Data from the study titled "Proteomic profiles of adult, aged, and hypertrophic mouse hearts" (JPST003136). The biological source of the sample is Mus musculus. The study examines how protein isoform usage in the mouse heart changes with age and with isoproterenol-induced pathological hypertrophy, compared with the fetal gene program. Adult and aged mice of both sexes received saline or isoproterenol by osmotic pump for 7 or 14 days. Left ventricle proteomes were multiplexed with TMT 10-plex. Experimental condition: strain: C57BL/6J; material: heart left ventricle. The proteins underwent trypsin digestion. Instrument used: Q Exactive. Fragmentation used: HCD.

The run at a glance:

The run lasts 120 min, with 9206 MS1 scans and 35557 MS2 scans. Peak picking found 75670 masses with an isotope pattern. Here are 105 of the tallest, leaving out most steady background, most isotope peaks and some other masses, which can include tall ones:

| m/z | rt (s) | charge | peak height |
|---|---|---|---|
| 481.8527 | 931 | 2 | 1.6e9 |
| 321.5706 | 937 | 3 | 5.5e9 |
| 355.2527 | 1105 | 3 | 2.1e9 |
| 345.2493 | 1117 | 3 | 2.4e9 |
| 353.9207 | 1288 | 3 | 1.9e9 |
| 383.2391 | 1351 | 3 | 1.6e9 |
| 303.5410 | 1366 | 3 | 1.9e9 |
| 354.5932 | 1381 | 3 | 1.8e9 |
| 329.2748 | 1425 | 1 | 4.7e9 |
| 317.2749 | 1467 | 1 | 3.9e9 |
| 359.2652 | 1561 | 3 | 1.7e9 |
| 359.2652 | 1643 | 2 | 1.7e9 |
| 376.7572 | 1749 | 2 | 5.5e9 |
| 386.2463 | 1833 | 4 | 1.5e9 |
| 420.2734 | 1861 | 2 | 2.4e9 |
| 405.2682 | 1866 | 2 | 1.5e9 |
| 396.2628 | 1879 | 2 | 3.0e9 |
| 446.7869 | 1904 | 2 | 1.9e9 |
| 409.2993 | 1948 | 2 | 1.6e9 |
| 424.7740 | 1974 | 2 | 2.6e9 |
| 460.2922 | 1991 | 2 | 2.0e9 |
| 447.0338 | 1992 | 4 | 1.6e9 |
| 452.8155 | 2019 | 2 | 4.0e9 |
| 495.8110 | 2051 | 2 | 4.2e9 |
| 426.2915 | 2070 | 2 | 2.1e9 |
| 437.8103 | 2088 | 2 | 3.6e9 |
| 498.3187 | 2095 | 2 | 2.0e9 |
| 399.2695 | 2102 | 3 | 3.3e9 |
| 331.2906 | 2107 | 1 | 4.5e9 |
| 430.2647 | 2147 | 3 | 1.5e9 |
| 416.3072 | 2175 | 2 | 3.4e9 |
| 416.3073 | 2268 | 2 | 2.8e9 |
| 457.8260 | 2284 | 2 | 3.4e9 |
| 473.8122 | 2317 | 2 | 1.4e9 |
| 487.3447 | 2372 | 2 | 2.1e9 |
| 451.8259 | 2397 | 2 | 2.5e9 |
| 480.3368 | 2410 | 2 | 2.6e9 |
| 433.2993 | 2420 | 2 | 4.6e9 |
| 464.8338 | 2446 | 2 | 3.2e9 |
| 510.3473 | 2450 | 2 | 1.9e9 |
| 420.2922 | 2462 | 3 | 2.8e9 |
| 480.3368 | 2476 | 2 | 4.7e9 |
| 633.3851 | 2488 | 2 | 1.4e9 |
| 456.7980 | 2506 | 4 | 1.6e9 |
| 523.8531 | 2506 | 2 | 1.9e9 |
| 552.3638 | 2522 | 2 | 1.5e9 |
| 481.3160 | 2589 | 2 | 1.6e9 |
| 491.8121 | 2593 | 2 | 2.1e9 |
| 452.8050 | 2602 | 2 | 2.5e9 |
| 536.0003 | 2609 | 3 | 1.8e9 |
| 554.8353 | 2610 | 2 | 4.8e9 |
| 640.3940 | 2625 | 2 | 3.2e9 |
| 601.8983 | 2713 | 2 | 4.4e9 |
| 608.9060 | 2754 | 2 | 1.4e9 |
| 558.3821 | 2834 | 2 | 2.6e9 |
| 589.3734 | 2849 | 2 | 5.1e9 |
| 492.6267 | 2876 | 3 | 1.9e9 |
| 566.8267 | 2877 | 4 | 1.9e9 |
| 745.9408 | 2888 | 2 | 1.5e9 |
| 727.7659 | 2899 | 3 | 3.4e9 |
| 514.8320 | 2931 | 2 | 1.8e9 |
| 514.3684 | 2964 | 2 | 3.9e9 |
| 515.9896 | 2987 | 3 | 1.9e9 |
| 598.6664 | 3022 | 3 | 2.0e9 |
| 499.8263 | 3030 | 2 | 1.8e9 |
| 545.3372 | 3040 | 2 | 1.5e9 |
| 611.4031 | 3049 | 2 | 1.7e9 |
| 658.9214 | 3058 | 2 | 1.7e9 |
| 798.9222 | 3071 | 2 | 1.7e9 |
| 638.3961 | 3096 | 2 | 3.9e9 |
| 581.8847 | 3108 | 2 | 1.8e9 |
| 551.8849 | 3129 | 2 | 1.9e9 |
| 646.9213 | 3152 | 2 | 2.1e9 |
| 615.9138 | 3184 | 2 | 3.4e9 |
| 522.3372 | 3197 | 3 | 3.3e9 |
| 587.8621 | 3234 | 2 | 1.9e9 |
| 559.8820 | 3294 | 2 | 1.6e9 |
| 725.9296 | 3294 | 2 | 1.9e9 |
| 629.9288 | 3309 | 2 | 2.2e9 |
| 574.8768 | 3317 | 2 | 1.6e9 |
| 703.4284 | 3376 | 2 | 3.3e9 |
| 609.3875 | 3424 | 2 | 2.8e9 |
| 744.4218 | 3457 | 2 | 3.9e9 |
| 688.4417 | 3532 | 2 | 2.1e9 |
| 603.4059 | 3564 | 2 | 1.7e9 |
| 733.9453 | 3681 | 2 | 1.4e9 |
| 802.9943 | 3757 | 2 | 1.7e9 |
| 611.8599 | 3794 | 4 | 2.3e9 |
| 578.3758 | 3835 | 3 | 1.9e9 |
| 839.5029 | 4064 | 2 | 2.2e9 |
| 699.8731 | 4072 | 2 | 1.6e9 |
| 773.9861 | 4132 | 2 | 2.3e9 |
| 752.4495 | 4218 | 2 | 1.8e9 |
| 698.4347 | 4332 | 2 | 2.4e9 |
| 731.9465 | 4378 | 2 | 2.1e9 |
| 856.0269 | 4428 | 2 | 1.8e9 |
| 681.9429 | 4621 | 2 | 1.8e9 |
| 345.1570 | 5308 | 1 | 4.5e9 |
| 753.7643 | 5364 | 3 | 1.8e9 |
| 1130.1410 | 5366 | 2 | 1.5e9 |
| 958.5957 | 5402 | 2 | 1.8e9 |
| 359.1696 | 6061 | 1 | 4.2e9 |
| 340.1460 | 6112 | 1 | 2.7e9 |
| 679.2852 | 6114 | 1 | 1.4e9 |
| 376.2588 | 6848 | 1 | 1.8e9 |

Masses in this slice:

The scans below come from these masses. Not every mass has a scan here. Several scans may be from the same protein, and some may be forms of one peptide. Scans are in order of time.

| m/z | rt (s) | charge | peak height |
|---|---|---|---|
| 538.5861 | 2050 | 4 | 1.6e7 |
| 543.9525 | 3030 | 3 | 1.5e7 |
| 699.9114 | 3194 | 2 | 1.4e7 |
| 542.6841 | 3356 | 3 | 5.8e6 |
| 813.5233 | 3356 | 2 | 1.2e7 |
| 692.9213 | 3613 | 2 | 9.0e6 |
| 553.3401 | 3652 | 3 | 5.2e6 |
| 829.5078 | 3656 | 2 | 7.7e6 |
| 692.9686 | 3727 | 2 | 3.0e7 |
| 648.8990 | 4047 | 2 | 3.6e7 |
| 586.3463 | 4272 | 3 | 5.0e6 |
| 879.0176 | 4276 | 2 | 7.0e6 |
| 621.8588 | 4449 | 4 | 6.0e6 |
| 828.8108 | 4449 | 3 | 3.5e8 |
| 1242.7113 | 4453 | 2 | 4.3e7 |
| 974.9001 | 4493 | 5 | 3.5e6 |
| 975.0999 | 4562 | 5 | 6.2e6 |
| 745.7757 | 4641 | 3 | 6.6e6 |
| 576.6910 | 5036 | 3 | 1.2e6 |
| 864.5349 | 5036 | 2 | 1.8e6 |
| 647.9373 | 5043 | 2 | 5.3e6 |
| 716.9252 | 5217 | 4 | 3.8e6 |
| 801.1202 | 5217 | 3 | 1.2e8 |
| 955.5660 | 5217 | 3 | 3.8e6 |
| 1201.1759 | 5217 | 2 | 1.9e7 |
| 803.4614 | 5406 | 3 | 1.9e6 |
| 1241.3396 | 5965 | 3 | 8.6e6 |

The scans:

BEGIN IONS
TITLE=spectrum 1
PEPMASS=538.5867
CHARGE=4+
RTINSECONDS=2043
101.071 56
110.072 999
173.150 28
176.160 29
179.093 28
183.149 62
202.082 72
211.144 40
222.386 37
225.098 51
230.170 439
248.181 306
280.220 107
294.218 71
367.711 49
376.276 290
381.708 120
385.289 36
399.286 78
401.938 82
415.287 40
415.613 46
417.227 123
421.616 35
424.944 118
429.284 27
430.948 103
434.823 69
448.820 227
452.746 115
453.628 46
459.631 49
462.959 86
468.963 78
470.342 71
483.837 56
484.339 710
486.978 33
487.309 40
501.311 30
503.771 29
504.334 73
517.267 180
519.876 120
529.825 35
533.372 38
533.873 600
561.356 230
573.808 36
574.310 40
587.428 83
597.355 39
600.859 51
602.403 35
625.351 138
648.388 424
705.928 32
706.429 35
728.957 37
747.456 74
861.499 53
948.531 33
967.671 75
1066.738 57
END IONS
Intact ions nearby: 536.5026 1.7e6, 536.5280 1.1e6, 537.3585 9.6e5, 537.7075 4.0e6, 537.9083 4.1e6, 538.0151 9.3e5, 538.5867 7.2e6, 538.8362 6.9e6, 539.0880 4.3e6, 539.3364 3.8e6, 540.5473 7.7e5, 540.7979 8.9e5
Likeliest peptide: (+229.16)-K(+229.16)PLVAVHSNVSGQK(+229.16) (very strong)
Identified fragments: 101.071 immonium Q; 110.072 immonium H; 183.149 internal PL-CO; 202.082 internal SN; 211.144 internal PL; 225.098 internal HS; 230.170 tag ion; 294.218 b1(2+); 376.276 y1; 399.286 b3(2+); 401.938 b7(3+); 430.948 b8(3+); 448.820 b4(2+); 468.963 b9(3+); 484.339 b5(2+); 487.309 y2-NH3; 504.334 y2; 533.873 b6(2+); 561.356 y3; 587.428 b1; 602.403 b7(2+); 648.388 y4; 747.456 y5; 861.499 y6; 948.531 y7; 967.671 b5; 1066.738 b6

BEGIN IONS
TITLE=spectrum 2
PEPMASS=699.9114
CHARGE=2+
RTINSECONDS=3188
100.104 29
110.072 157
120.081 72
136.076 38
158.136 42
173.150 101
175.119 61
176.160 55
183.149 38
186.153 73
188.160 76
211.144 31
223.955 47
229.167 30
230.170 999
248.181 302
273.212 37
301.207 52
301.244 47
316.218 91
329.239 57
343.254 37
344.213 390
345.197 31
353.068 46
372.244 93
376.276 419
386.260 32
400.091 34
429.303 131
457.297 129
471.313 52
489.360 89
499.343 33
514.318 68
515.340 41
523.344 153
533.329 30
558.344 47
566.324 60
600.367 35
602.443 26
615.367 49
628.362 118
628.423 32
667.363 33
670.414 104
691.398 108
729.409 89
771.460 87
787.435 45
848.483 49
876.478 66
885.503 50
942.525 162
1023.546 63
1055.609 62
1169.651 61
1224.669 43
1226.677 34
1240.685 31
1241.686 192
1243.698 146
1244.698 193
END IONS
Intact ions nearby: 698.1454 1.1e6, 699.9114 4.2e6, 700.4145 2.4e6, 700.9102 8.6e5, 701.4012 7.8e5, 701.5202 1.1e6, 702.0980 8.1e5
Likeliest peptide: (+229.16)-NIGNTFFK(+229.16) (very strong)
Identified fragments: 120.081 immonium F; 230.170 tag ion; 316.218 a1; 344.213 b1; 376.276 y1; 429.303 a2; 457.297 b2; 514.318 b3; 523.344 y2; 600.367 a4; 628.362 b4; 670.414 y3; 691.398 precursor-NH3(2+); 729.409 b5; 771.460 y4; 848.483 a6; 876.478 b6; 885.503 y5; 942.525 y6; 1023.546 b7; 1055.609 y7

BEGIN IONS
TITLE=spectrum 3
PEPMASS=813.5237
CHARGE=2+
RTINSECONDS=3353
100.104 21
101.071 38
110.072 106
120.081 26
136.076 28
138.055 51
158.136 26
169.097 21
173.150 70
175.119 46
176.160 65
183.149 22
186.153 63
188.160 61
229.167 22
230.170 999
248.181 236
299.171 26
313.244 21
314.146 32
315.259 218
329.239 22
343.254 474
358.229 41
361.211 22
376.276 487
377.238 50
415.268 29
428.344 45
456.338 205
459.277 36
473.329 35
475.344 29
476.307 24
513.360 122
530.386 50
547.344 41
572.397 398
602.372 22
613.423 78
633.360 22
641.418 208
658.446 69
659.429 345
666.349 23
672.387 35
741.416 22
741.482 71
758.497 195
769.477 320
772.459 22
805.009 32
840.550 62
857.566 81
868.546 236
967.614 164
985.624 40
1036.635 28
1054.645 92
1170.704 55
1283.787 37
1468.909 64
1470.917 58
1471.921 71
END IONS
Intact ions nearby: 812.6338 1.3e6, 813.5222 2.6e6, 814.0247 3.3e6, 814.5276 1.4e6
Likeliest peptide: (+229.16)-LLGQQVVSPVK(+229.16) (very strong)
Identified fragments: 101.071 immonium Q; 230.170 tag ion; 299.171 internal LGQ; 314.146 internal GQQ; 315.259 a1; 343.254 b1; 376.276 y1; 428.344 a2; 456.338 b2; 475.344 y2; 513.360 b3; 572.397 y3; 613.423 a4; 641.418 b4; 659.429 y4; 741.482 a5; 758.497 y5; 769.477 b5; 805.009 precursor-NH3(2+); 840.550 a6; 857.566 y6; 868.546 b6; 967.614 b7; 985.624 y7; 1036.635 b8-H2O; 1054.645 b8; 1170.704 y9; 1283.787 y10

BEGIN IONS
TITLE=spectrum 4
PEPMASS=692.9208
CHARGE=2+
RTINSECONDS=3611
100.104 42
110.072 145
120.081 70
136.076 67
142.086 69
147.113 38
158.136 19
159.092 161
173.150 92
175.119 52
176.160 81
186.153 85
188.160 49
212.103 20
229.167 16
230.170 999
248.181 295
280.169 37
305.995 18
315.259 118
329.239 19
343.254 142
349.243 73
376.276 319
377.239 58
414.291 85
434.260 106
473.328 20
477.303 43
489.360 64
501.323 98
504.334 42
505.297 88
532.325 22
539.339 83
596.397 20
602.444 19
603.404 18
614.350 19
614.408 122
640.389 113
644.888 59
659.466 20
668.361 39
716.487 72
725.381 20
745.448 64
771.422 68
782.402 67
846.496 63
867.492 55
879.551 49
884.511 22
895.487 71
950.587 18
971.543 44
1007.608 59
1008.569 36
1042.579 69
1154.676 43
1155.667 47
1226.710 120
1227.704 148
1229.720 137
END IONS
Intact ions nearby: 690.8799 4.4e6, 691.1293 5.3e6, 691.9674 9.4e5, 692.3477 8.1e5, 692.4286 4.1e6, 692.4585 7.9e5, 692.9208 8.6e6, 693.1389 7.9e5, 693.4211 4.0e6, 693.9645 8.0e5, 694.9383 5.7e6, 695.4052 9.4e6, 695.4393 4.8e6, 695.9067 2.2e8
Likeliest peptide: (+229.16)-LASLMTYK(+229.16) (very strong)
Identified fragments: 136.076 immonium Y; 230.170 tag ion; 315.259 a1; 343.254 b1; 376.276 y1; 414.291 b2; 473.328 a3; 501.323 b3; 539.339 y2; 596.397 b4-H2O; 614.408 b4; 640.389 y3; 745.448 b5; 771.422 y4; 846.496 b6; 867.492 y5-NH3; 884.511 y5; 971.543 y6; 1042.579 y7

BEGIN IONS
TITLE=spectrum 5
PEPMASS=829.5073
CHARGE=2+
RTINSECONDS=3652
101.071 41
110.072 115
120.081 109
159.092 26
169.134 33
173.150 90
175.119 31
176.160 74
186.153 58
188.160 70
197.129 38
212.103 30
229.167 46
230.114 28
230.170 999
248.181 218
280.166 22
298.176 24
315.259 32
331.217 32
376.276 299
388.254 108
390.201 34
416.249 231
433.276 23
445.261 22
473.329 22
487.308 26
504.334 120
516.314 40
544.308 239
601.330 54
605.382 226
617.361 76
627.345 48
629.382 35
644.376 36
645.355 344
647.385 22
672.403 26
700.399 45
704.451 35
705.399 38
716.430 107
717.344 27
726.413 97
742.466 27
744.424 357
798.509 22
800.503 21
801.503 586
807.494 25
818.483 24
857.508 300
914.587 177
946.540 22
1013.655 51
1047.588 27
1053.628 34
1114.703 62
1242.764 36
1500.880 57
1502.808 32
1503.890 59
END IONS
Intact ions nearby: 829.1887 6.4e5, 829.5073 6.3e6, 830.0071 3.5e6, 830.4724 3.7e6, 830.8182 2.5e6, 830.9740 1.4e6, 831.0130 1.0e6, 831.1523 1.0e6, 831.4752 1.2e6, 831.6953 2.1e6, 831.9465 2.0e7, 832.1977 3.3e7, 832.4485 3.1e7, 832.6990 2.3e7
Likeliest peptide: (+229.16)-WQTVLPVTQK(+229.16) (very strong)
Identified fragments: 101.071 immonium Q; 159.092 immonium W; 169.134 internal PV-CO; 197.129 internal PV; 212.103 internal QT-H2O; 230.114 internal QT; 230.170 tag ion; 280.166 internal PVT-H2O; 298.176 internal PVT; 376.276 y1; 388.254 a1; 416.249 b1; 487.308 y2-NH3; 504.334 y2; 516.314 a2; 544.308 b2; 605.382 y3; 617.361 a3; 627.345 b3-H2O; 645.355 b3; 704.451 y4; 716.430 a4; 726.413 b4-H2O; 744.424 b4; 801.503 y5; 857.508 b5; 914.587 y6; 1013.655 y7; 1053.628 b7; 1114.703 y8; 1242.764 y9
Probably co-isolated: (+229.16)-TSSVTLQTITAQNAAVQAVK(+229.16) (3+), giving 705.399 b5; 818.483 b6; 946.540 b7; 1047.588 b8

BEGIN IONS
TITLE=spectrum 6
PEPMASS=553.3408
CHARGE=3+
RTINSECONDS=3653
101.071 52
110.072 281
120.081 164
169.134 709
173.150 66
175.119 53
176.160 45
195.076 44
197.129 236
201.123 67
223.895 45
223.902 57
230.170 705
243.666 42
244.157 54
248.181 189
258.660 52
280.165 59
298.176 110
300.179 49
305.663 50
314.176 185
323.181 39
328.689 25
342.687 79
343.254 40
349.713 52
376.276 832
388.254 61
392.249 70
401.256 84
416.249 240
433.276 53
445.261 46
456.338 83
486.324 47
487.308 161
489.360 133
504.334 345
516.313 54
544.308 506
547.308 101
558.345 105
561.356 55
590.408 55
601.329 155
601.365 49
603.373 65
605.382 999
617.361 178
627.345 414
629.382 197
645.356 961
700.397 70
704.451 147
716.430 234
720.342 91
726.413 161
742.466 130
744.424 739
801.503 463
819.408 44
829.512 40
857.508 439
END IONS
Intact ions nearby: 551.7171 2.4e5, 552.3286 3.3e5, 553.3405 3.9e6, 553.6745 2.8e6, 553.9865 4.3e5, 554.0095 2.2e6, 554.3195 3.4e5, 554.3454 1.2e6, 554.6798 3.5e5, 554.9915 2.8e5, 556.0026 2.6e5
Same neutral mass as scan 5, in a different charge state and at about the same time. The peaks in common include scan 5's b3, b4, b5, y1, y2, y3, y4 and y5.
Likeliest peptide: (+229.16)-WQTVLPVTQK(+229.16) (very strong)
Identified fragments: 101.071 immonium Q; 169.134 internal PV-CO; 197.129 internal PV; 201.123 internal TV; 230.170 tag ion; 244.157 y2-NH3(2+); 280.165 internal PVT-H2O; 298.176 internal PVT; 376.276 y1; 388.254 a1; 392.249 y5-H2O(2+); 401.256 y5(2+); 416.249 b1; 486.324 y2-H2O; 487.308 y2-NH3; 504.334 y2; 516.313 a2; 544.308 b2; 605.382 y3; 617.361 a3; 627.345 b3-H2O; 645.356 b3; 704.451 y4; 716.430 a4; 726.413 b4-H2O; 744.424 b4; 801.503 y5; 829.512 a5; 857.508 b5

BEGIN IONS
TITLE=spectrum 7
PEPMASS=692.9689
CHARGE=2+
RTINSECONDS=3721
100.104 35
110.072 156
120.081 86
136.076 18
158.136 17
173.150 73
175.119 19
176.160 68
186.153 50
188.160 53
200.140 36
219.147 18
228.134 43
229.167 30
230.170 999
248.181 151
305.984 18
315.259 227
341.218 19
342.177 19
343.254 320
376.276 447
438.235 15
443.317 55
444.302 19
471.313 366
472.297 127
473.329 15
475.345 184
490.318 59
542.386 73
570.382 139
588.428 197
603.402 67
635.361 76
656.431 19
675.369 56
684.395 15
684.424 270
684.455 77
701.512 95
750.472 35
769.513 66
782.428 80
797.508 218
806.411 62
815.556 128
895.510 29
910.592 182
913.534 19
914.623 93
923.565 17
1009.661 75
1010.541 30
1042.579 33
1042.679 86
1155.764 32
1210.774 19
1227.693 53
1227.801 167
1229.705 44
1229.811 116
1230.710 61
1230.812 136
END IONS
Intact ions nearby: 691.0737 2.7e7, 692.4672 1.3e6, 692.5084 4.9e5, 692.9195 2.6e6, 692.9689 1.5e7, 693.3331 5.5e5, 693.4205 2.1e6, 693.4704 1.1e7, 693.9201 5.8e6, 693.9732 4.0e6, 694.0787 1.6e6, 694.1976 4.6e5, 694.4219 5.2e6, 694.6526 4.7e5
Likeliest peptide: (+229.16)-LQVNILVK(+229.16) (very strong)
Identified fragments: 200.140 internal QV-CO; 228.134 internal QV; 230.170 tag ion; 315.259 a1; 341.218 internal NIL; 342.177 internal QVN; 343.254 b1; 376.276 y1; 443.317 a2; 471.313 b2; 475.345 y2; 542.386 a3; 570.382 b3; 588.428 y3; 656.431 a4; 684.424 b4; 684.455 precursor-NH3(2+); 701.512 y4; 769.513 a5; 797.508 b5; 815.556 y5; 910.592 b6; 914.623 y6; 1009.661 b7; 1042.679 y7

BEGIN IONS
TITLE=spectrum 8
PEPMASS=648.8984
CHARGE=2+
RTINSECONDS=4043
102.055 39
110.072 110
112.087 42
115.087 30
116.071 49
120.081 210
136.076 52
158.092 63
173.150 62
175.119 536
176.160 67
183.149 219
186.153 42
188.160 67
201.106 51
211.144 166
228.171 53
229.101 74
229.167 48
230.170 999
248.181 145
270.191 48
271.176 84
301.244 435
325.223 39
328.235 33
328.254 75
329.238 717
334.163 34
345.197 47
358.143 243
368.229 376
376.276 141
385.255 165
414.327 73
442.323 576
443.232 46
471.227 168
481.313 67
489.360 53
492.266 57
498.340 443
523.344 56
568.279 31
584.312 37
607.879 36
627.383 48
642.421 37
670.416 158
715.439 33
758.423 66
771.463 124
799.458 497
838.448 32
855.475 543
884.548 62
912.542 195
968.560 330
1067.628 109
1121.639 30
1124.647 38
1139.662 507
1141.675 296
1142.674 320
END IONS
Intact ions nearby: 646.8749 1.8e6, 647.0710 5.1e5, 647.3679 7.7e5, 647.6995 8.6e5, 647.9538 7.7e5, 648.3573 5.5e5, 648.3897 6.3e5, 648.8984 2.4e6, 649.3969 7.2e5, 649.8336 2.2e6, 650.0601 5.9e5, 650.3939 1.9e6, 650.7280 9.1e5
Likeliest peptide: (+229.16)-VLPMELPIR (very strong)
Identified fragments: 102.055 immonium E; 112.087 immonium R-NH3; 158.092 y1-NH3; 175.119 y1; 183.149 internal LP-CO; 201.106 internal PM-CO; 211.144 internal LP; 229.101 internal PM; 230.170 tag ion; 270.191 y2-H2O; 271.176 y2-NH3; 301.244 a1; 329.238 b1; 358.143 internal PME; 368.229 y3-NH3; 385.255 y3; 414.327 a2; 442.323 b2; 471.227 internal LPME; 481.313 y4-NH3; 498.340 y4; 568.279 internal PMELP; 627.383 y5; 642.421 a4; 670.416 b4; 758.423 y6; 771.463 a5; 799.458 b5; 838.448 y7-NH3; 855.475 y7; 884.548 a6; 912.542 b6; 968.560 y8

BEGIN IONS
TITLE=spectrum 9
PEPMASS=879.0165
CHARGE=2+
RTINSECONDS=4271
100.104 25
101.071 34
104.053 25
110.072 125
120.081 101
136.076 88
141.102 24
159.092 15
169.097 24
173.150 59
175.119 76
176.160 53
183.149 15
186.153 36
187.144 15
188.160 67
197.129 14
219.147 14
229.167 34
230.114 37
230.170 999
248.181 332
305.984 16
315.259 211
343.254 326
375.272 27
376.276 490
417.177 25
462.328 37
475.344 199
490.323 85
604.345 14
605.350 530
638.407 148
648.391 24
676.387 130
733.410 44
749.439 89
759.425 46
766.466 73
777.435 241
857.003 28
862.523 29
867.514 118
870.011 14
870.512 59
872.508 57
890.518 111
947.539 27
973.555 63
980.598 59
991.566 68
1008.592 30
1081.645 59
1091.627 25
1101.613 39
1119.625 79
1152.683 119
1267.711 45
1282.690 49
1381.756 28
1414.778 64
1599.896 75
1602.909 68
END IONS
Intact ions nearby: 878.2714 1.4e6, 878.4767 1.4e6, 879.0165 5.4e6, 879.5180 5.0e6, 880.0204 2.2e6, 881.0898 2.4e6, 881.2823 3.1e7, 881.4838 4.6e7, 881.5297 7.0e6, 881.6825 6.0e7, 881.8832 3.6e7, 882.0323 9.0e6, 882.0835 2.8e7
Likeliest peptide: (+229.16)-LFDATLTQYVK(+229.16) (very strong)
Identified fragments: 101.071 immonium Q; 120.081 immonium F; 136.076 immonium Y; 230.114 internal TQ; 230.170 tag ion; 315.259 a1; 343.254 b1; 376.276 y1; 462.328 a2; 475.344 y2; 490.323 b2; 605.350 b3; 638.407 y3; 648.391 a4; 676.387 b4; 749.439 y4-NH3; 759.425 b5-H2O; 766.466 y4; 777.435 b5; 862.523 a6; 867.514 y5; 870.011 precursor-H2O(2+); 872.508 b6-H2O; 890.518 b6; 973.555 b7-H2O; 980.598 y6; 991.566 b7; 1081.645 y7; 1091.627 a8; 1101.613 b8-H2O; 1119.625 b8; 1152.683 y8; 1267.711 y9; 1282.690 b9; 1381.756 b10; 1414.778 y10

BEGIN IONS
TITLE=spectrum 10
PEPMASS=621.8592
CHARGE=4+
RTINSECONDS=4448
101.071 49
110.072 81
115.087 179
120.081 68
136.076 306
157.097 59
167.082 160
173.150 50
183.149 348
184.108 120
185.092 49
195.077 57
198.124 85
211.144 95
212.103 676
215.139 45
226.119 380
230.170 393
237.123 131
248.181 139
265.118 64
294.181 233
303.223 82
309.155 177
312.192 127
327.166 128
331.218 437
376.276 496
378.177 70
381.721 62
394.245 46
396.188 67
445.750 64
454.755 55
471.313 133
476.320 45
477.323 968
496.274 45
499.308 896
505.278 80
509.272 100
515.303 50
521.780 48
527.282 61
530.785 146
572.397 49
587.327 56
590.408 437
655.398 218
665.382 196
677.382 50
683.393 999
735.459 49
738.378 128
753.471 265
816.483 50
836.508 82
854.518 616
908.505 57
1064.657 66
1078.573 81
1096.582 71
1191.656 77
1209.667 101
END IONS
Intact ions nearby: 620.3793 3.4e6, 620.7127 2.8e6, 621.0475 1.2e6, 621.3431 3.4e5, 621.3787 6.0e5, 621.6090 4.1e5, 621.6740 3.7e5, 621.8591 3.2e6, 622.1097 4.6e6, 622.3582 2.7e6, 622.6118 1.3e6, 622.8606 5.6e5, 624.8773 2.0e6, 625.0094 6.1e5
Likeliest peptide: (+229.16)-TPAPSPQTSLPNPITYLTK(+229.16) (very strong)
Identified fragments: 101.071 immonium Q; 136.076 immonium Y; 157.097 internal PS-CO; 167.082 internal PS-H2O; 183.149 internal LP-CO; 184.108 internal PN-CO; 185.092 internal PS; 198.124 internal PQ-CO; 211.144 internal LP; 212.103 internal PN; 215.139 internal IT; 226.119 internal PQ; 230.170 tag ion; 237.123 internal TY-CO; 265.118 internal TY; 294.181 internal PIT-H2O; 303.223 a1; 309.155 internal PNP; 312.192 internal PIT; 327.166 internal PQT; 331.218 b1; 376.276 y1; 471.313 a3; 477.323 y2; 499.308 b3; 527.282 internal PQTSL; 572.397 y3-H2O; 590.408 y3; 655.398 a5; 665.382 b5-H2O; 683.393 b5; 735.459 y4-H2O; 753.471 y4; 836.508 y5-H2O; 854.518 y5; 908.505 b7; 1064.657 y7; 1078.573 b9-H2O; 1096.582 b9; 1191.656 b10-H2O; 1209.667 b10

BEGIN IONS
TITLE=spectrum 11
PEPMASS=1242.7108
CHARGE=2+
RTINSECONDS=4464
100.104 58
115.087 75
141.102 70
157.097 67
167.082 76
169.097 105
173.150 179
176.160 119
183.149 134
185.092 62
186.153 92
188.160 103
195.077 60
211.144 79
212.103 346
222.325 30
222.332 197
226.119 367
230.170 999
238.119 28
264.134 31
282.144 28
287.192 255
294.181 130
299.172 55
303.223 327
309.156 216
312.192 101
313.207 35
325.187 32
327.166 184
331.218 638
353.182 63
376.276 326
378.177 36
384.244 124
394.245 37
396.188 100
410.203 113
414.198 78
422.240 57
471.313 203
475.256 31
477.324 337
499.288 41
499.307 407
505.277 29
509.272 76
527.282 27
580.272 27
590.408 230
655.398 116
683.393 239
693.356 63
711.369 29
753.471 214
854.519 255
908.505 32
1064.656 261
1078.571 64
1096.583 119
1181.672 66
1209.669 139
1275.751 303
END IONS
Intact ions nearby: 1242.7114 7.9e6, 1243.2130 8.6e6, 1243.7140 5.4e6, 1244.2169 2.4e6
Same neutral mass as scan 10, at another charge and at about the same time. The peaks in common include that scan's b9, b10, y1, y2, y3, y4, y5 and y7.
Likeliest peptide: (+229.16)-TPAPSPQTSLPNPITYLTK(+229.16) (very strong)
Identified fragments: 141.102 internal PA-CO; 157.097 internal PS-CO; 167.082 internal PS-H2O; 169.097 internal PA; 183.149 internal LP-CO; 185.092 internal PS; 211.144 internal LP; 212.103 internal PN; 226.119 internal PQ; 230.170 tag ion; 264.134 internal PSP-H2O; 282.144 internal PSP; 294.181 internal PIT-H2O; 303.223 a1; 309.156 internal PNP; 312.192 internal PIT; 325.187 internal LPN; 327.166 internal PQT; 331.218 b1; 353.182 internal PAPS; 376.276 y1; 410.203 internal PSPQ; 414.198 internal SPQT; 422.240 internal LPNP; 471.313 a3; 475.256 internal PITY; 477.324 y2; 499.307 b3; 527.282 internal PQTSL; 590.408 y3; 655.398 a5; 683.393 b5; 753.471 y4; 854.519 y5; 908.505 b7; 1064.656 y7; 1078.571 b9-H2O; 1096.583 b9; 1181.672 a10; 1209.669 b10; 1275.751 y9

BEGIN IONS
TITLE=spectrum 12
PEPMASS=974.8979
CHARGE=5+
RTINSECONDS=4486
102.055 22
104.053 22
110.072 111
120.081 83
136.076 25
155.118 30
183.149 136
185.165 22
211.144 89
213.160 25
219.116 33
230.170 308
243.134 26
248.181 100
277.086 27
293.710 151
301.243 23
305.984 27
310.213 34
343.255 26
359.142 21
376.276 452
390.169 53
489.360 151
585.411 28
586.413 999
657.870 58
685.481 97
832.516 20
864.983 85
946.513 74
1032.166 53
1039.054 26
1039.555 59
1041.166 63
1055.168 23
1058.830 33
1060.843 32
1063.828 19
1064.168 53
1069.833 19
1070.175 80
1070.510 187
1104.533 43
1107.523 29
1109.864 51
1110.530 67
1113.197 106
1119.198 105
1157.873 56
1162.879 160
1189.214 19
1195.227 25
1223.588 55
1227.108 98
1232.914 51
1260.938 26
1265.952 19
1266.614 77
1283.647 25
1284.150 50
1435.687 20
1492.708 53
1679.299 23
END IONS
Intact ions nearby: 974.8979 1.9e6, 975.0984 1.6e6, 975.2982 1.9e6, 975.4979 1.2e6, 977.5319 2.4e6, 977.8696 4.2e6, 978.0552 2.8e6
Likeliest peptide: (+229.16)-LNQATVTSNRPGLFYGQC(+57.02)SEIC(+57.02)GSNHSFMPIVLEM(+15.99)VPLK(+229.16) with an M+1 precursor (strong); else (+229.16)-LNQATVTSNRPGLFYGQC(+57.02)SEIC(+57.02)GSNHSFM(+15.99)PIVLEMVPLK(+229.16) with an M+1 precursor (very weak); else (+229.16)-LNQATVTSNRPGLFYGQC(+57.02)SEIC(+57.02)GSN(+0.98)HSFMPIVLEM(+15.99)VPLK(+229.16) (very weak)
Identified fragments (best match): 102.055 immonium E; 104.053 immonium M; 110.072 immonium H; 120.081 immonium F; 136.076 immonium Y; 183.149 internal PI-CO; 185.165 internal IV-CO; 211.144 internal PI; 213.160 internal IV; 230.170 tag ion; 243.134 internal EI; 277.086 internal EM(+15.99); 293.710 y3(2+); 310.213 internal PIV; 343.255 b1; 376.276 y1; 390.169 internal LEM(+15.99); 489.360 y2; 586.413 y3; 657.870 b10(2+); 685.481 y4; 832.516 y5; 864.983 b14(2+); 946.513 b15(2+); 1039.054 b17(2+); 1039.555 b17(2+) M+1; 1041.166 b26(3+); 1070.175 b27(3+); 1070.510 b27(3+) M+1; 1119.198 b28(3+); 1162.879 b29(3+); 1195.227 b30(3+); 1227.108 b20(2+); 1232.914 b31(3+); 1265.952 b32(3+); 1283.647 b21(2+); 1284.150 b21(2+) M+1; 1435.687 b24(2+); 1492.708 b25(2+)

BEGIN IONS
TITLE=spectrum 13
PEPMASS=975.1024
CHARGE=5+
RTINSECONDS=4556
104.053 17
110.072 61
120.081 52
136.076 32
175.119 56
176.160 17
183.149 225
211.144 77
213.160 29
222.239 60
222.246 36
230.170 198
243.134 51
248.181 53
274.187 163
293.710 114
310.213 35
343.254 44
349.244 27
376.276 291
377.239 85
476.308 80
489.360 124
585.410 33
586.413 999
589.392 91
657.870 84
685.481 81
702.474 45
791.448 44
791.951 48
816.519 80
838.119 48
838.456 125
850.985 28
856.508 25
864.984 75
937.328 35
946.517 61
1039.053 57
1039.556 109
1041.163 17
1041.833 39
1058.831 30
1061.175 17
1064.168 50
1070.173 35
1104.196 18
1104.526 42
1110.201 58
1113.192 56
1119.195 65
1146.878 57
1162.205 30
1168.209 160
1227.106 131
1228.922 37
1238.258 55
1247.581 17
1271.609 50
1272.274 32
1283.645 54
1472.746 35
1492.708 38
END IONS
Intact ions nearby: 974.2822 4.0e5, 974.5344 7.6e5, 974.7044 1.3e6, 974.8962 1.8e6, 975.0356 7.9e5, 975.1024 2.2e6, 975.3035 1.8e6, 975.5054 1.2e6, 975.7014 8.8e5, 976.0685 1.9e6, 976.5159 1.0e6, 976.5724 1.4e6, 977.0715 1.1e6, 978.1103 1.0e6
Likeliest peptide: (+229.16)-LNQATVTSNRPGLFYGQC(+57.02)SEIC(+57.02)GSNHSFM(+15.99)PIVLEMVPLK(+229.16) with an M+2 precursor (strong)
Identified fragments: 104.053 immonium M; 110.072 immonium H; 120.081 immonium F; 136.076 immonium Y; 183.149 internal PI-CO; 211.144 internal PI; 213.160 internal IV; 230.170 tag ion; 243.134 internal EI; 293.710 y3(2+); 310.213 internal PIV; 343.254 b1; 376.276 y1; 489.360 y2; 586.413 y3; 657.870 b10(2+); 685.481 y4; 791.448 b13(2+); 791.951 b13(2+) M+1; 816.519 y5; 856.508 b6; 864.984 b14(2+); 946.517 b15(2+); 1039.053 b17(2+); 1039.556 b17(2+) M+1; 1041.163 b26(3+); 1070.173 b27(3+); 1119.195 b28(3+); 1168.209 b29(3+); 1227.106 b20(2+); 1238.258 b31(3+); 1283.645 b21(2+); 1492.708 b25(2+)

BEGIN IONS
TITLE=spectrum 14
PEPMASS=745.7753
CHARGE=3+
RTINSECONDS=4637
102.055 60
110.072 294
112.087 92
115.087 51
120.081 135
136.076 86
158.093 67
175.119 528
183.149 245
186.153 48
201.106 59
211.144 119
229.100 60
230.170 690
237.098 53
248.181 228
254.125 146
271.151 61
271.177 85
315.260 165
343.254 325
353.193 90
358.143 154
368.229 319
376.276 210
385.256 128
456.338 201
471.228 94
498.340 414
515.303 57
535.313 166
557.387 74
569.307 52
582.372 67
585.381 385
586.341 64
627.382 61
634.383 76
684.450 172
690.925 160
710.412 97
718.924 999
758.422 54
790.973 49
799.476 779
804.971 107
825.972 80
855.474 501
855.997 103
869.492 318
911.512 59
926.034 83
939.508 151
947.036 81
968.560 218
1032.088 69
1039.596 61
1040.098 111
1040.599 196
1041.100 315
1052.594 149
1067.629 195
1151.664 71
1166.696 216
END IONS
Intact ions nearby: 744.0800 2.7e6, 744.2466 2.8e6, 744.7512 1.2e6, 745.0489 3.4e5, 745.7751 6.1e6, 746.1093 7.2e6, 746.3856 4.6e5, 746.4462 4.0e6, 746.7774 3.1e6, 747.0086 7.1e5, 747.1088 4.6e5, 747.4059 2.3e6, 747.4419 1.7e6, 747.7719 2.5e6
Against scan 8, this peptide measures about 938.52 Da heavier. Recurring here: scan 8's y1, y3, y4, y5, y6, y7 and y8.
Likeliest peptide: (+229.16)-LLEVDNRVVLPMELPIR (very strong)
Identified fragments: 102.055 immonium E; 112.087 immonium R-NH3; 158.093 y1-NH3; 175.119 y1; 183.149 internal LP-CO; 201.106 internal PM-CO; 211.144 internal LP; 229.100 internal PM; 230.170 tag ion; 271.151 internal NR; 271.177 y2-NH3; 315.260 a1; 343.254 b1; 358.143 internal PME; 368.229 y3-NH3; 385.256 y3; 456.338 b2; 471.228 internal LPME; 498.340 y4; 535.313 b7(2+); 557.387 a3; 585.381 b3; 627.382 y5; 634.383 b9(2+); 684.450 b4; 690.925 b10(2+); 710.412 y12-NH3(2+); 718.924 y12(2+); 758.422 y6; 799.476 b5; 804.971 b12(2+); 825.972 y14(2+); 855.474 y7; 869.492 b13(2+); 926.034 b14(2+); 947.036 y16(2+); 968.560 y8; 1052.594 b7-NH3; 1067.629 y9; 1151.664 b8-NH3; 1166.696 y10

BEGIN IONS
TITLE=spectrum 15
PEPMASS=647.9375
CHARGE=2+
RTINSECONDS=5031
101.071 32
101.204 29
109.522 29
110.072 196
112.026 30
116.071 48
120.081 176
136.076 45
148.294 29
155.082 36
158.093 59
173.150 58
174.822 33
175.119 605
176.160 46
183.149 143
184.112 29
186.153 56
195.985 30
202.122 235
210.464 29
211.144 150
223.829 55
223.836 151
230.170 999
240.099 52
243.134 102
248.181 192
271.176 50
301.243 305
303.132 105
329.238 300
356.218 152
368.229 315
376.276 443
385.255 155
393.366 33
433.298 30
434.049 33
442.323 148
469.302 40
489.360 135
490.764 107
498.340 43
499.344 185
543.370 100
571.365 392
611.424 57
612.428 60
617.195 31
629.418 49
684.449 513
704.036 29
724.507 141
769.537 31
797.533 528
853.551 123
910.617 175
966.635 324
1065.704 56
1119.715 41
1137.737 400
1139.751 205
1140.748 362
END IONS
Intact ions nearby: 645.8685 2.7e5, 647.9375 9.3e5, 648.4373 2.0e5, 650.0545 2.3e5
Likeliest peptide: (+229.16)-VLELLLPIR (very strong)
Identified fragments: 158.093 y1-NH3; 175.119 y1; 183.149 internal LP-CO; 211.144 internal LP; 230.170 tag ion; 243.134 internal LE; 271.176 y2-NH3; 301.243 a1; 329.238 b1; 356.218 internal LEL; 368.229 y3-NH3; 385.255 y3; 442.323 b2; 469.302 internal LELL; 498.340 y4; 543.370 a3; 571.365 b3; 611.424 y5; 684.449 b4; 724.507 y6; 769.537 a5; 797.533 b5; 853.551 y7; 910.617 b6; 966.635 y8

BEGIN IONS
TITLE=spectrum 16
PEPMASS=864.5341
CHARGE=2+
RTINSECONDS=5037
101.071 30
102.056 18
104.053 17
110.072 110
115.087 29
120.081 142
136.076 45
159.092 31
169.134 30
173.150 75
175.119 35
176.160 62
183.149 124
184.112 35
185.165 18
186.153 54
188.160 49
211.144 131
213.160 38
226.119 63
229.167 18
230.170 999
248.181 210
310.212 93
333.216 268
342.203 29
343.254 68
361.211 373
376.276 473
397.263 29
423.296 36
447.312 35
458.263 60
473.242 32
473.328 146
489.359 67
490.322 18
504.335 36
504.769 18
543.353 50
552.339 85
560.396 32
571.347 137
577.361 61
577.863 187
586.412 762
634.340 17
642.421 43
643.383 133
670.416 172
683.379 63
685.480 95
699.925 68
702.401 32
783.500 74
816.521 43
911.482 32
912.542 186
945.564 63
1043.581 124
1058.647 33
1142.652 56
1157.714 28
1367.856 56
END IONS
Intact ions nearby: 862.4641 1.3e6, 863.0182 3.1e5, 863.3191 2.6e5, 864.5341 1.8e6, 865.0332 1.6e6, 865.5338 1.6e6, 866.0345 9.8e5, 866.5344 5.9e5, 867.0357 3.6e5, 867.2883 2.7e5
Likeliest peptide: (+229.16)-MPIVLEMVPLK(+229.16) (very strong)
Identified fragments: 102.056 immonium E; 104.053 immonium M; 183.149 internal PI-CO; 185.165 internal IV-CO; 211.144 internal PI; 213.160 internal IV; 230.170 tag ion; 310.212 internal PIV; 333.216 a1; 342.203 internal VLE; 361.211 b1; 376.276 y1; 423.296 internal PIVL; 458.263 b2; 473.242 internal VLEM; 489.359 y2; 543.353 a3; 552.339 internal PIVLE; 571.347 b3; 586.412 y3; 642.421 a4; 670.416 b4; 683.379 internal PIVLEM; 685.480 y4; 783.500 b5; 816.521 y5; 912.542 b6; 945.564 y6; 1043.581 b7; 1058.647 y7; 1142.652 b8; 1157.714 y8; 1367.856 y10

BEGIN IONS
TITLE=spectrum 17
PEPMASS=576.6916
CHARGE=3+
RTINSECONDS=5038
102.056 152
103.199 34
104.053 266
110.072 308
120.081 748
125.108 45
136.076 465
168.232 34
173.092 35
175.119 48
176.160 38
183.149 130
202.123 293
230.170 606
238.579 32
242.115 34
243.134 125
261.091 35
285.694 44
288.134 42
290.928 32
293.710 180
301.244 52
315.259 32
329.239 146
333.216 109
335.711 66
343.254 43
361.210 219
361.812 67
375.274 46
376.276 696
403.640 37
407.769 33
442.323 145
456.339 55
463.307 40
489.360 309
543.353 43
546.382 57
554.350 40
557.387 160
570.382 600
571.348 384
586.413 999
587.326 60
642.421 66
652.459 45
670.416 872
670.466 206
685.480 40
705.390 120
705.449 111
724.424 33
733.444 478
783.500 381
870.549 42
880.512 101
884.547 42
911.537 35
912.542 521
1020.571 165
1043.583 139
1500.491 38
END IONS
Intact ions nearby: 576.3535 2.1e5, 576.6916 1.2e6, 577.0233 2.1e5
Same neutral mass as scan 16, in a different charge state and at about the same time. The peaks in common include scan 16's b4, b5, b6, b7, y1, y2, y3 and y4.
Likeliest peptide: (+229.16)-MPIVLEMVPLK(+229.16) (very strong)
Identified fragments: 102.056 immonium E; 104.053 immonium M; 230.170 tag ion; 243.134 internal LE; 261.091 internal EM; 293.710 y3(2+); 333.216 a1; 361.210 b1; 376.276 y1; 489.360 y2; 543.353 a3; 571.348 b3; 586.413 y3; 642.421 a4; 670.416 b4; 685.480 y4; 783.500 b5; 884.547 a6; 912.542 b6; 1043.583 b7

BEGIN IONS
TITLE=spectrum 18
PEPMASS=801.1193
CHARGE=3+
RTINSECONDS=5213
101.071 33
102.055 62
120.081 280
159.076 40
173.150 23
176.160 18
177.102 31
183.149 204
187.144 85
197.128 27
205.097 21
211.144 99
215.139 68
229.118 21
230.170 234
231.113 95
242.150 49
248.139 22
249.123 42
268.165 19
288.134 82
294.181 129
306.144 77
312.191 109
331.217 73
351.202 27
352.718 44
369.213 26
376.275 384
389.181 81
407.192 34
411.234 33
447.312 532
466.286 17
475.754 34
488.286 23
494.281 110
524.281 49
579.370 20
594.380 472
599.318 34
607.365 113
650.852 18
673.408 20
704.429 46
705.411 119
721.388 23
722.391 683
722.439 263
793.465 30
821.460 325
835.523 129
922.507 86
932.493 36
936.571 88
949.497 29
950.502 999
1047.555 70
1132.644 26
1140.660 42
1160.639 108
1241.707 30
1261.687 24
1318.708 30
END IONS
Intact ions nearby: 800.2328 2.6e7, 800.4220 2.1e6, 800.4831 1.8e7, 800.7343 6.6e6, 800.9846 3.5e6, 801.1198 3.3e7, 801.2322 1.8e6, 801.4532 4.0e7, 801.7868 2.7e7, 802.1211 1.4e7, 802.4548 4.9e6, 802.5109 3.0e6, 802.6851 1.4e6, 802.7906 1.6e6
Likeliest peptide: (+229.16)-TYLDVEPITGFTLQFAK(+229.16) (very strong)
Identified fragments: 101.071 immonium Q; 102.055 immonium E; 120.081 immonium F; 159.076 internal TG; 177.102 internal GF-CO; 183.149 internal PI-CO; 187.144 internal IT-CO; 197.128 internal IT-H2O; 205.097 internal GF; 211.144 internal PI; 215.139 internal IT; 229.118 internal LD; 230.170 tag ion; 231.113 internal FT-H2O; 242.150 internal LQ; 249.123 internal FT; 288.134 internal TGF-H2O; 294.181 internal PIT-H2O; 306.144 internal TGF; 312.191 internal PIT; 331.217 b1; 369.213 internal PITG; 376.275 y1; 407.192 internal TGFT; 447.312 y2; 466.286 a2; 494.281 b2; 579.370 a3; 594.380 y3; 607.365 b3; 704.429 y4-H2O; 705.411 y4-NH3; 722.391 b4; 722.439 y4; 793.465 a5; 821.460 b5; 835.523 y5; 922.507 a6; 932.493 b6-H2O; 936.571 y6; 950.502 b6; 1047.555 b7; 1132.644 a8; 1140.660 y8; 1160.639 b8; 1241.707 y9; 1261.687 b9; 1318.708 b10

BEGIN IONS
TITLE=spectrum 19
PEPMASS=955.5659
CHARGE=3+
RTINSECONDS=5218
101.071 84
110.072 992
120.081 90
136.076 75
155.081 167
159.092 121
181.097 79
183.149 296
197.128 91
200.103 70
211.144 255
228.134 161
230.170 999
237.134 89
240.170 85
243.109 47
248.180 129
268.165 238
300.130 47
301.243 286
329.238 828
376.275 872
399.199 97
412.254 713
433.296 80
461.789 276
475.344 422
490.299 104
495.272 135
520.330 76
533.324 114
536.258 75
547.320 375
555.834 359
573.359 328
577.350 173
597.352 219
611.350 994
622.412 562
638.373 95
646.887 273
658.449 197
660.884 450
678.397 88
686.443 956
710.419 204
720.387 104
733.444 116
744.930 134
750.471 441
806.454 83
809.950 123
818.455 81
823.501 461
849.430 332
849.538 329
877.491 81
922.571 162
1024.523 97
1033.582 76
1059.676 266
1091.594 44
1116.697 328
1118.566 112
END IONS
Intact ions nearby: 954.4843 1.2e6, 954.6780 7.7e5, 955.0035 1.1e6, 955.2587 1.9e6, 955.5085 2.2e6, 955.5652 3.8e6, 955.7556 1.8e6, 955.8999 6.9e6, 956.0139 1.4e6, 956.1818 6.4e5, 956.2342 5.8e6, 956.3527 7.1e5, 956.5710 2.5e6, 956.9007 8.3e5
Likeliest peptide: (+229.16)-VPFIHVGNQVVSELGPIVQFVK(+229.16) (very strong)
Identified fragments: 101.071 immonium Q; 110.072 immonium H; 120.081 immonium F; 155.081 internal GP; 183.149 internal PI-CO; 211.144 internal PI; 228.134 internal QV; 230.170 tag ion; 237.134 internal HV; 243.109 internal NQ; 268.165 internal LGP; 300.130 internal GNQ; 301.243 a1; 329.238 b1; 376.275 y1; 399.199 internal VGNQ; 412.254 b5(2+); 461.789 b6(2+); 475.344 y2; 490.299 b7(2+); 495.272 internal PFIH; 547.320 b8(2+); 573.359 b3; 611.350 b9(2+); 622.412 y3; 658.449 a4; 660.884 b10(2+); 686.443 b4; 710.419 b11(2+); 733.444 y4-NH3; 744.930 b12-H2O(2+); 750.471 y4; 809.950 b13-NH3(2+); 818.455 b13(2+); 823.501 b5; 849.538 y5; 922.571 b6; 1059.676 y7; 1116.697 y8

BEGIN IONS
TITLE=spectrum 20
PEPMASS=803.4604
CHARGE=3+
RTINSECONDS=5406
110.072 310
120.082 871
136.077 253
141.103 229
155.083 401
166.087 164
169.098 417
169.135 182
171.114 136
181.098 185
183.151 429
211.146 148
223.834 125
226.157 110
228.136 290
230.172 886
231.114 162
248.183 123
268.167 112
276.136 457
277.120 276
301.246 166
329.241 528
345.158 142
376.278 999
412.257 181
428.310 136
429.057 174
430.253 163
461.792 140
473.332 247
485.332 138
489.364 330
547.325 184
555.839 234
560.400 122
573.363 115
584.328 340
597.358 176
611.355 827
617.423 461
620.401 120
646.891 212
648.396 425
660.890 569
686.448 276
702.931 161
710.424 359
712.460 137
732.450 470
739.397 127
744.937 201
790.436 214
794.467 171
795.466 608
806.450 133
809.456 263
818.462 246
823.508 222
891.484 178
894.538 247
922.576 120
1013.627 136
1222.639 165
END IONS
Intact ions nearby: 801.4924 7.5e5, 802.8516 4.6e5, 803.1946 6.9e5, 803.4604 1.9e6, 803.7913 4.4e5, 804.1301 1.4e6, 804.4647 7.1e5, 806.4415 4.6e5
Compared with scan 19, the neutral mass is about 456.32 Da lighter. Shared peaks include that scan's b5(2+), b6, b6(2+), b8(2+), b9(2+), b10(2+), b11(2+) and b13(2+).
Likeliest peptide: (+229.16)-VPFIHVGNQVVSELGPIVQF (very strong)
Identified fragments: 110.072 immonium H; 120.082 immonium F; 166.087 y1; 230.172 tag ion; 268.167 internal LGP; 276.136 y2-H2O; 277.120 y2-NH3; 301.246 a1; 329.241 b1; 412.257 b5(2+); 461.792 b6(2+); 547.325 b8(2+); 573.363 b3; 611.355 b9(2+); 660.890 b10(2+); 686.448 b4; 710.424 b11(2+); 744.937 b12-H2O(2+); 809.456 b13-H2O(2+); 818.462 b13(2+); 823.508 b5; 922.576 b6

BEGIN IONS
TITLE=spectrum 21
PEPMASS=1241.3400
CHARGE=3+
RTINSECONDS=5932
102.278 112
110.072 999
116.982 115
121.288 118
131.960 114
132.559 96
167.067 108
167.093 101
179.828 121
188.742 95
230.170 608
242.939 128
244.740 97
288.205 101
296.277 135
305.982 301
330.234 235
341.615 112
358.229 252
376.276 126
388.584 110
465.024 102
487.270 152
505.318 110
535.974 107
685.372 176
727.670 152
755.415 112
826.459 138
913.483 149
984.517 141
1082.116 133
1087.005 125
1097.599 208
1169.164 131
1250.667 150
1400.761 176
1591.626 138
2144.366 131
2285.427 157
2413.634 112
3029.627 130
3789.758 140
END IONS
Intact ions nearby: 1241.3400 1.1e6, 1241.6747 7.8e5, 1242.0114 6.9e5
Likeliest peptide: (+229.16)-QPTELDALVFGHLYTILTTQLTSDELSEK(+229.16) with an M+1 precursor (strong)
Identified fragments: 110.072 immonium H; 230.170 tag ion; 330.234 a1; 358.229 b1; 376.276 y1; 505.318 y2; 685.372 b4; 913.483 b6; 984.517 b7; 1097.599 b8; 1250.667 y9; 1400.761 b11

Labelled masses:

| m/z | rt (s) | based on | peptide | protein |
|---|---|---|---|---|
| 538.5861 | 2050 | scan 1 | (+229.16)-K(+229.16)PLVAVHSNVSGQK(+229.16) | Mcat |
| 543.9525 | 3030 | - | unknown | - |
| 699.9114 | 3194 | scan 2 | (+229.16)-NIGNTFFK(+229.16) | Ppid |
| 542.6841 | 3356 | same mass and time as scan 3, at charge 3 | (+229.16)-LLGQQVVSPVK(+229.16) | Mcat |
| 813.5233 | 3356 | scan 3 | (+229.16)-LLGQQVVSPVK(+229.16) | Mcat |
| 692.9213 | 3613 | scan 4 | (+229.16)-LASLMTYK(+229.16) | Glud1 |
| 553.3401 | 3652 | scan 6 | (+229.16)-WQTVLPVTQK(+229.16) | Ttc38 |
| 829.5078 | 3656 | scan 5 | (+229.16)-WQTVLPVTQK(+229.16) | Ttc38 |
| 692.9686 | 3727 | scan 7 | (+229.16)-LQVNILVK(+229.16) | Cd36 |
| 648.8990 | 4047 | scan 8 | (+229.16)-VLPMELPIR | Mtco2 |
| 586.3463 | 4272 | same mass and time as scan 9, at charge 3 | (+229.16)-LFDATLTQYVK(+229.16) | Ttc38 |
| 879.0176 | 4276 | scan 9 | (+229.16)-LFDATLTQYVK(+229.16) | Ttc38 |
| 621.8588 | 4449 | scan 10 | (+229.16)-TPAPSPQTSLPNPITYLTK(+229.16) | Ndufb10 |
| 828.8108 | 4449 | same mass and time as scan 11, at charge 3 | (+229.16)-TPAPSPQTSLPNPITYLTK(+229.16) | Ndufb10 |
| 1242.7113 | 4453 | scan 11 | (+229.16)-TPAPSPQTSLPNPITYLTK(+229.16) | Ndufb10 |
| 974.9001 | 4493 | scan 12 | (+229.16)-LNQATVTSNRPGLFYGQC(+57.02)SEIC(+57.02)GSNHSFMPIVLEM(+15.99)VPLK(+229.16) with an M+1 precursor (modification uncertain) | Mtco2 |
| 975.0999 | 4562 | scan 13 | (+229.16)-LNQATVTSNRPGLFYGQC(+57.02)SEIC(+57.02)GSNHSFM(+15.99)PIVLEMVPLK(+229.16) with an M+2 precursor | Mtco2 |
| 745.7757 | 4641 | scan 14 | (+229.16)-LLEVDNRVVLPMELPIR | Mtco2 |
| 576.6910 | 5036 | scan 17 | (+229.16)-MPIVLEMVPLK(+229.16) | Mtco2 |
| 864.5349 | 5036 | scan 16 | (+229.16)-MPIVLEMVPLK(+229.16) | Mtco2 |
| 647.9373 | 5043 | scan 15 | (+229.16)-VLELLLPIR | Ttc38 |
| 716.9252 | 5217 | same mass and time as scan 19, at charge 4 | (+229.16)-VPFIHVGNQVVSELGPIVQFVK(+229.16) | Mtx2 |
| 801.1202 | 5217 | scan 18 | (+229.16)-TYLDVEPITGFTLQFAK(+229.16) | Cd36 |
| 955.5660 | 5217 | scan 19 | (+229.16)-VPFIHVGNQVVSELGPIVQFVK(+229.16) | Mtx2 |
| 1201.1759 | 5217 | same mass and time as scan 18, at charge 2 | (+229.16)-TYLDVEPITGFTLQFAK(+229.16) | Cd36 |
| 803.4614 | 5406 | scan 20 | (+229.16)-VPFIHVGNQVVSELGPIVQF | Mtx2 |
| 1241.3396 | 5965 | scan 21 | (+229.16)-QPTELDALVFGHLYTILTTQLTSDELSEK(+229.16) with an M+1 precursor | Mtx2 |

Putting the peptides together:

- Scans 1 and 3: 2 peptides of Malonyl-CoA-acyl carrier protein transacylase, mitochondrial (Mcat, Q8R3F5). These scans cover residues 290-303 and 313-323 of its 381 residues.
- Scans 5, 6, 9 and 15: 3 peptides of Tetratricopeptide repeat protein 38 (Ttc38, A3KMP2). These scans cover residues 26-36, 309-318 and 390-398 of its 465 residues.
- Scans 7 and 18: 2 peptides of Platelet glycoprotein 4 (Cd36, Q08857). These scans cover residues 369-385 and 387-394 of its 472 residues.
- Scans 8, 12, 13, 14, 16 and 17: 4 peptides of Cytochrome c oxidase subunit 2 (Mtco2, P00405). These scans cover residues 135-151 and 179-217 of its 227 residues.
- Scans 19, 20 and 21: 3 peptides of Metaxin-2 (Mtx2, O88441). These scans cover residues 72-93 and 207-235 of its 263 residues.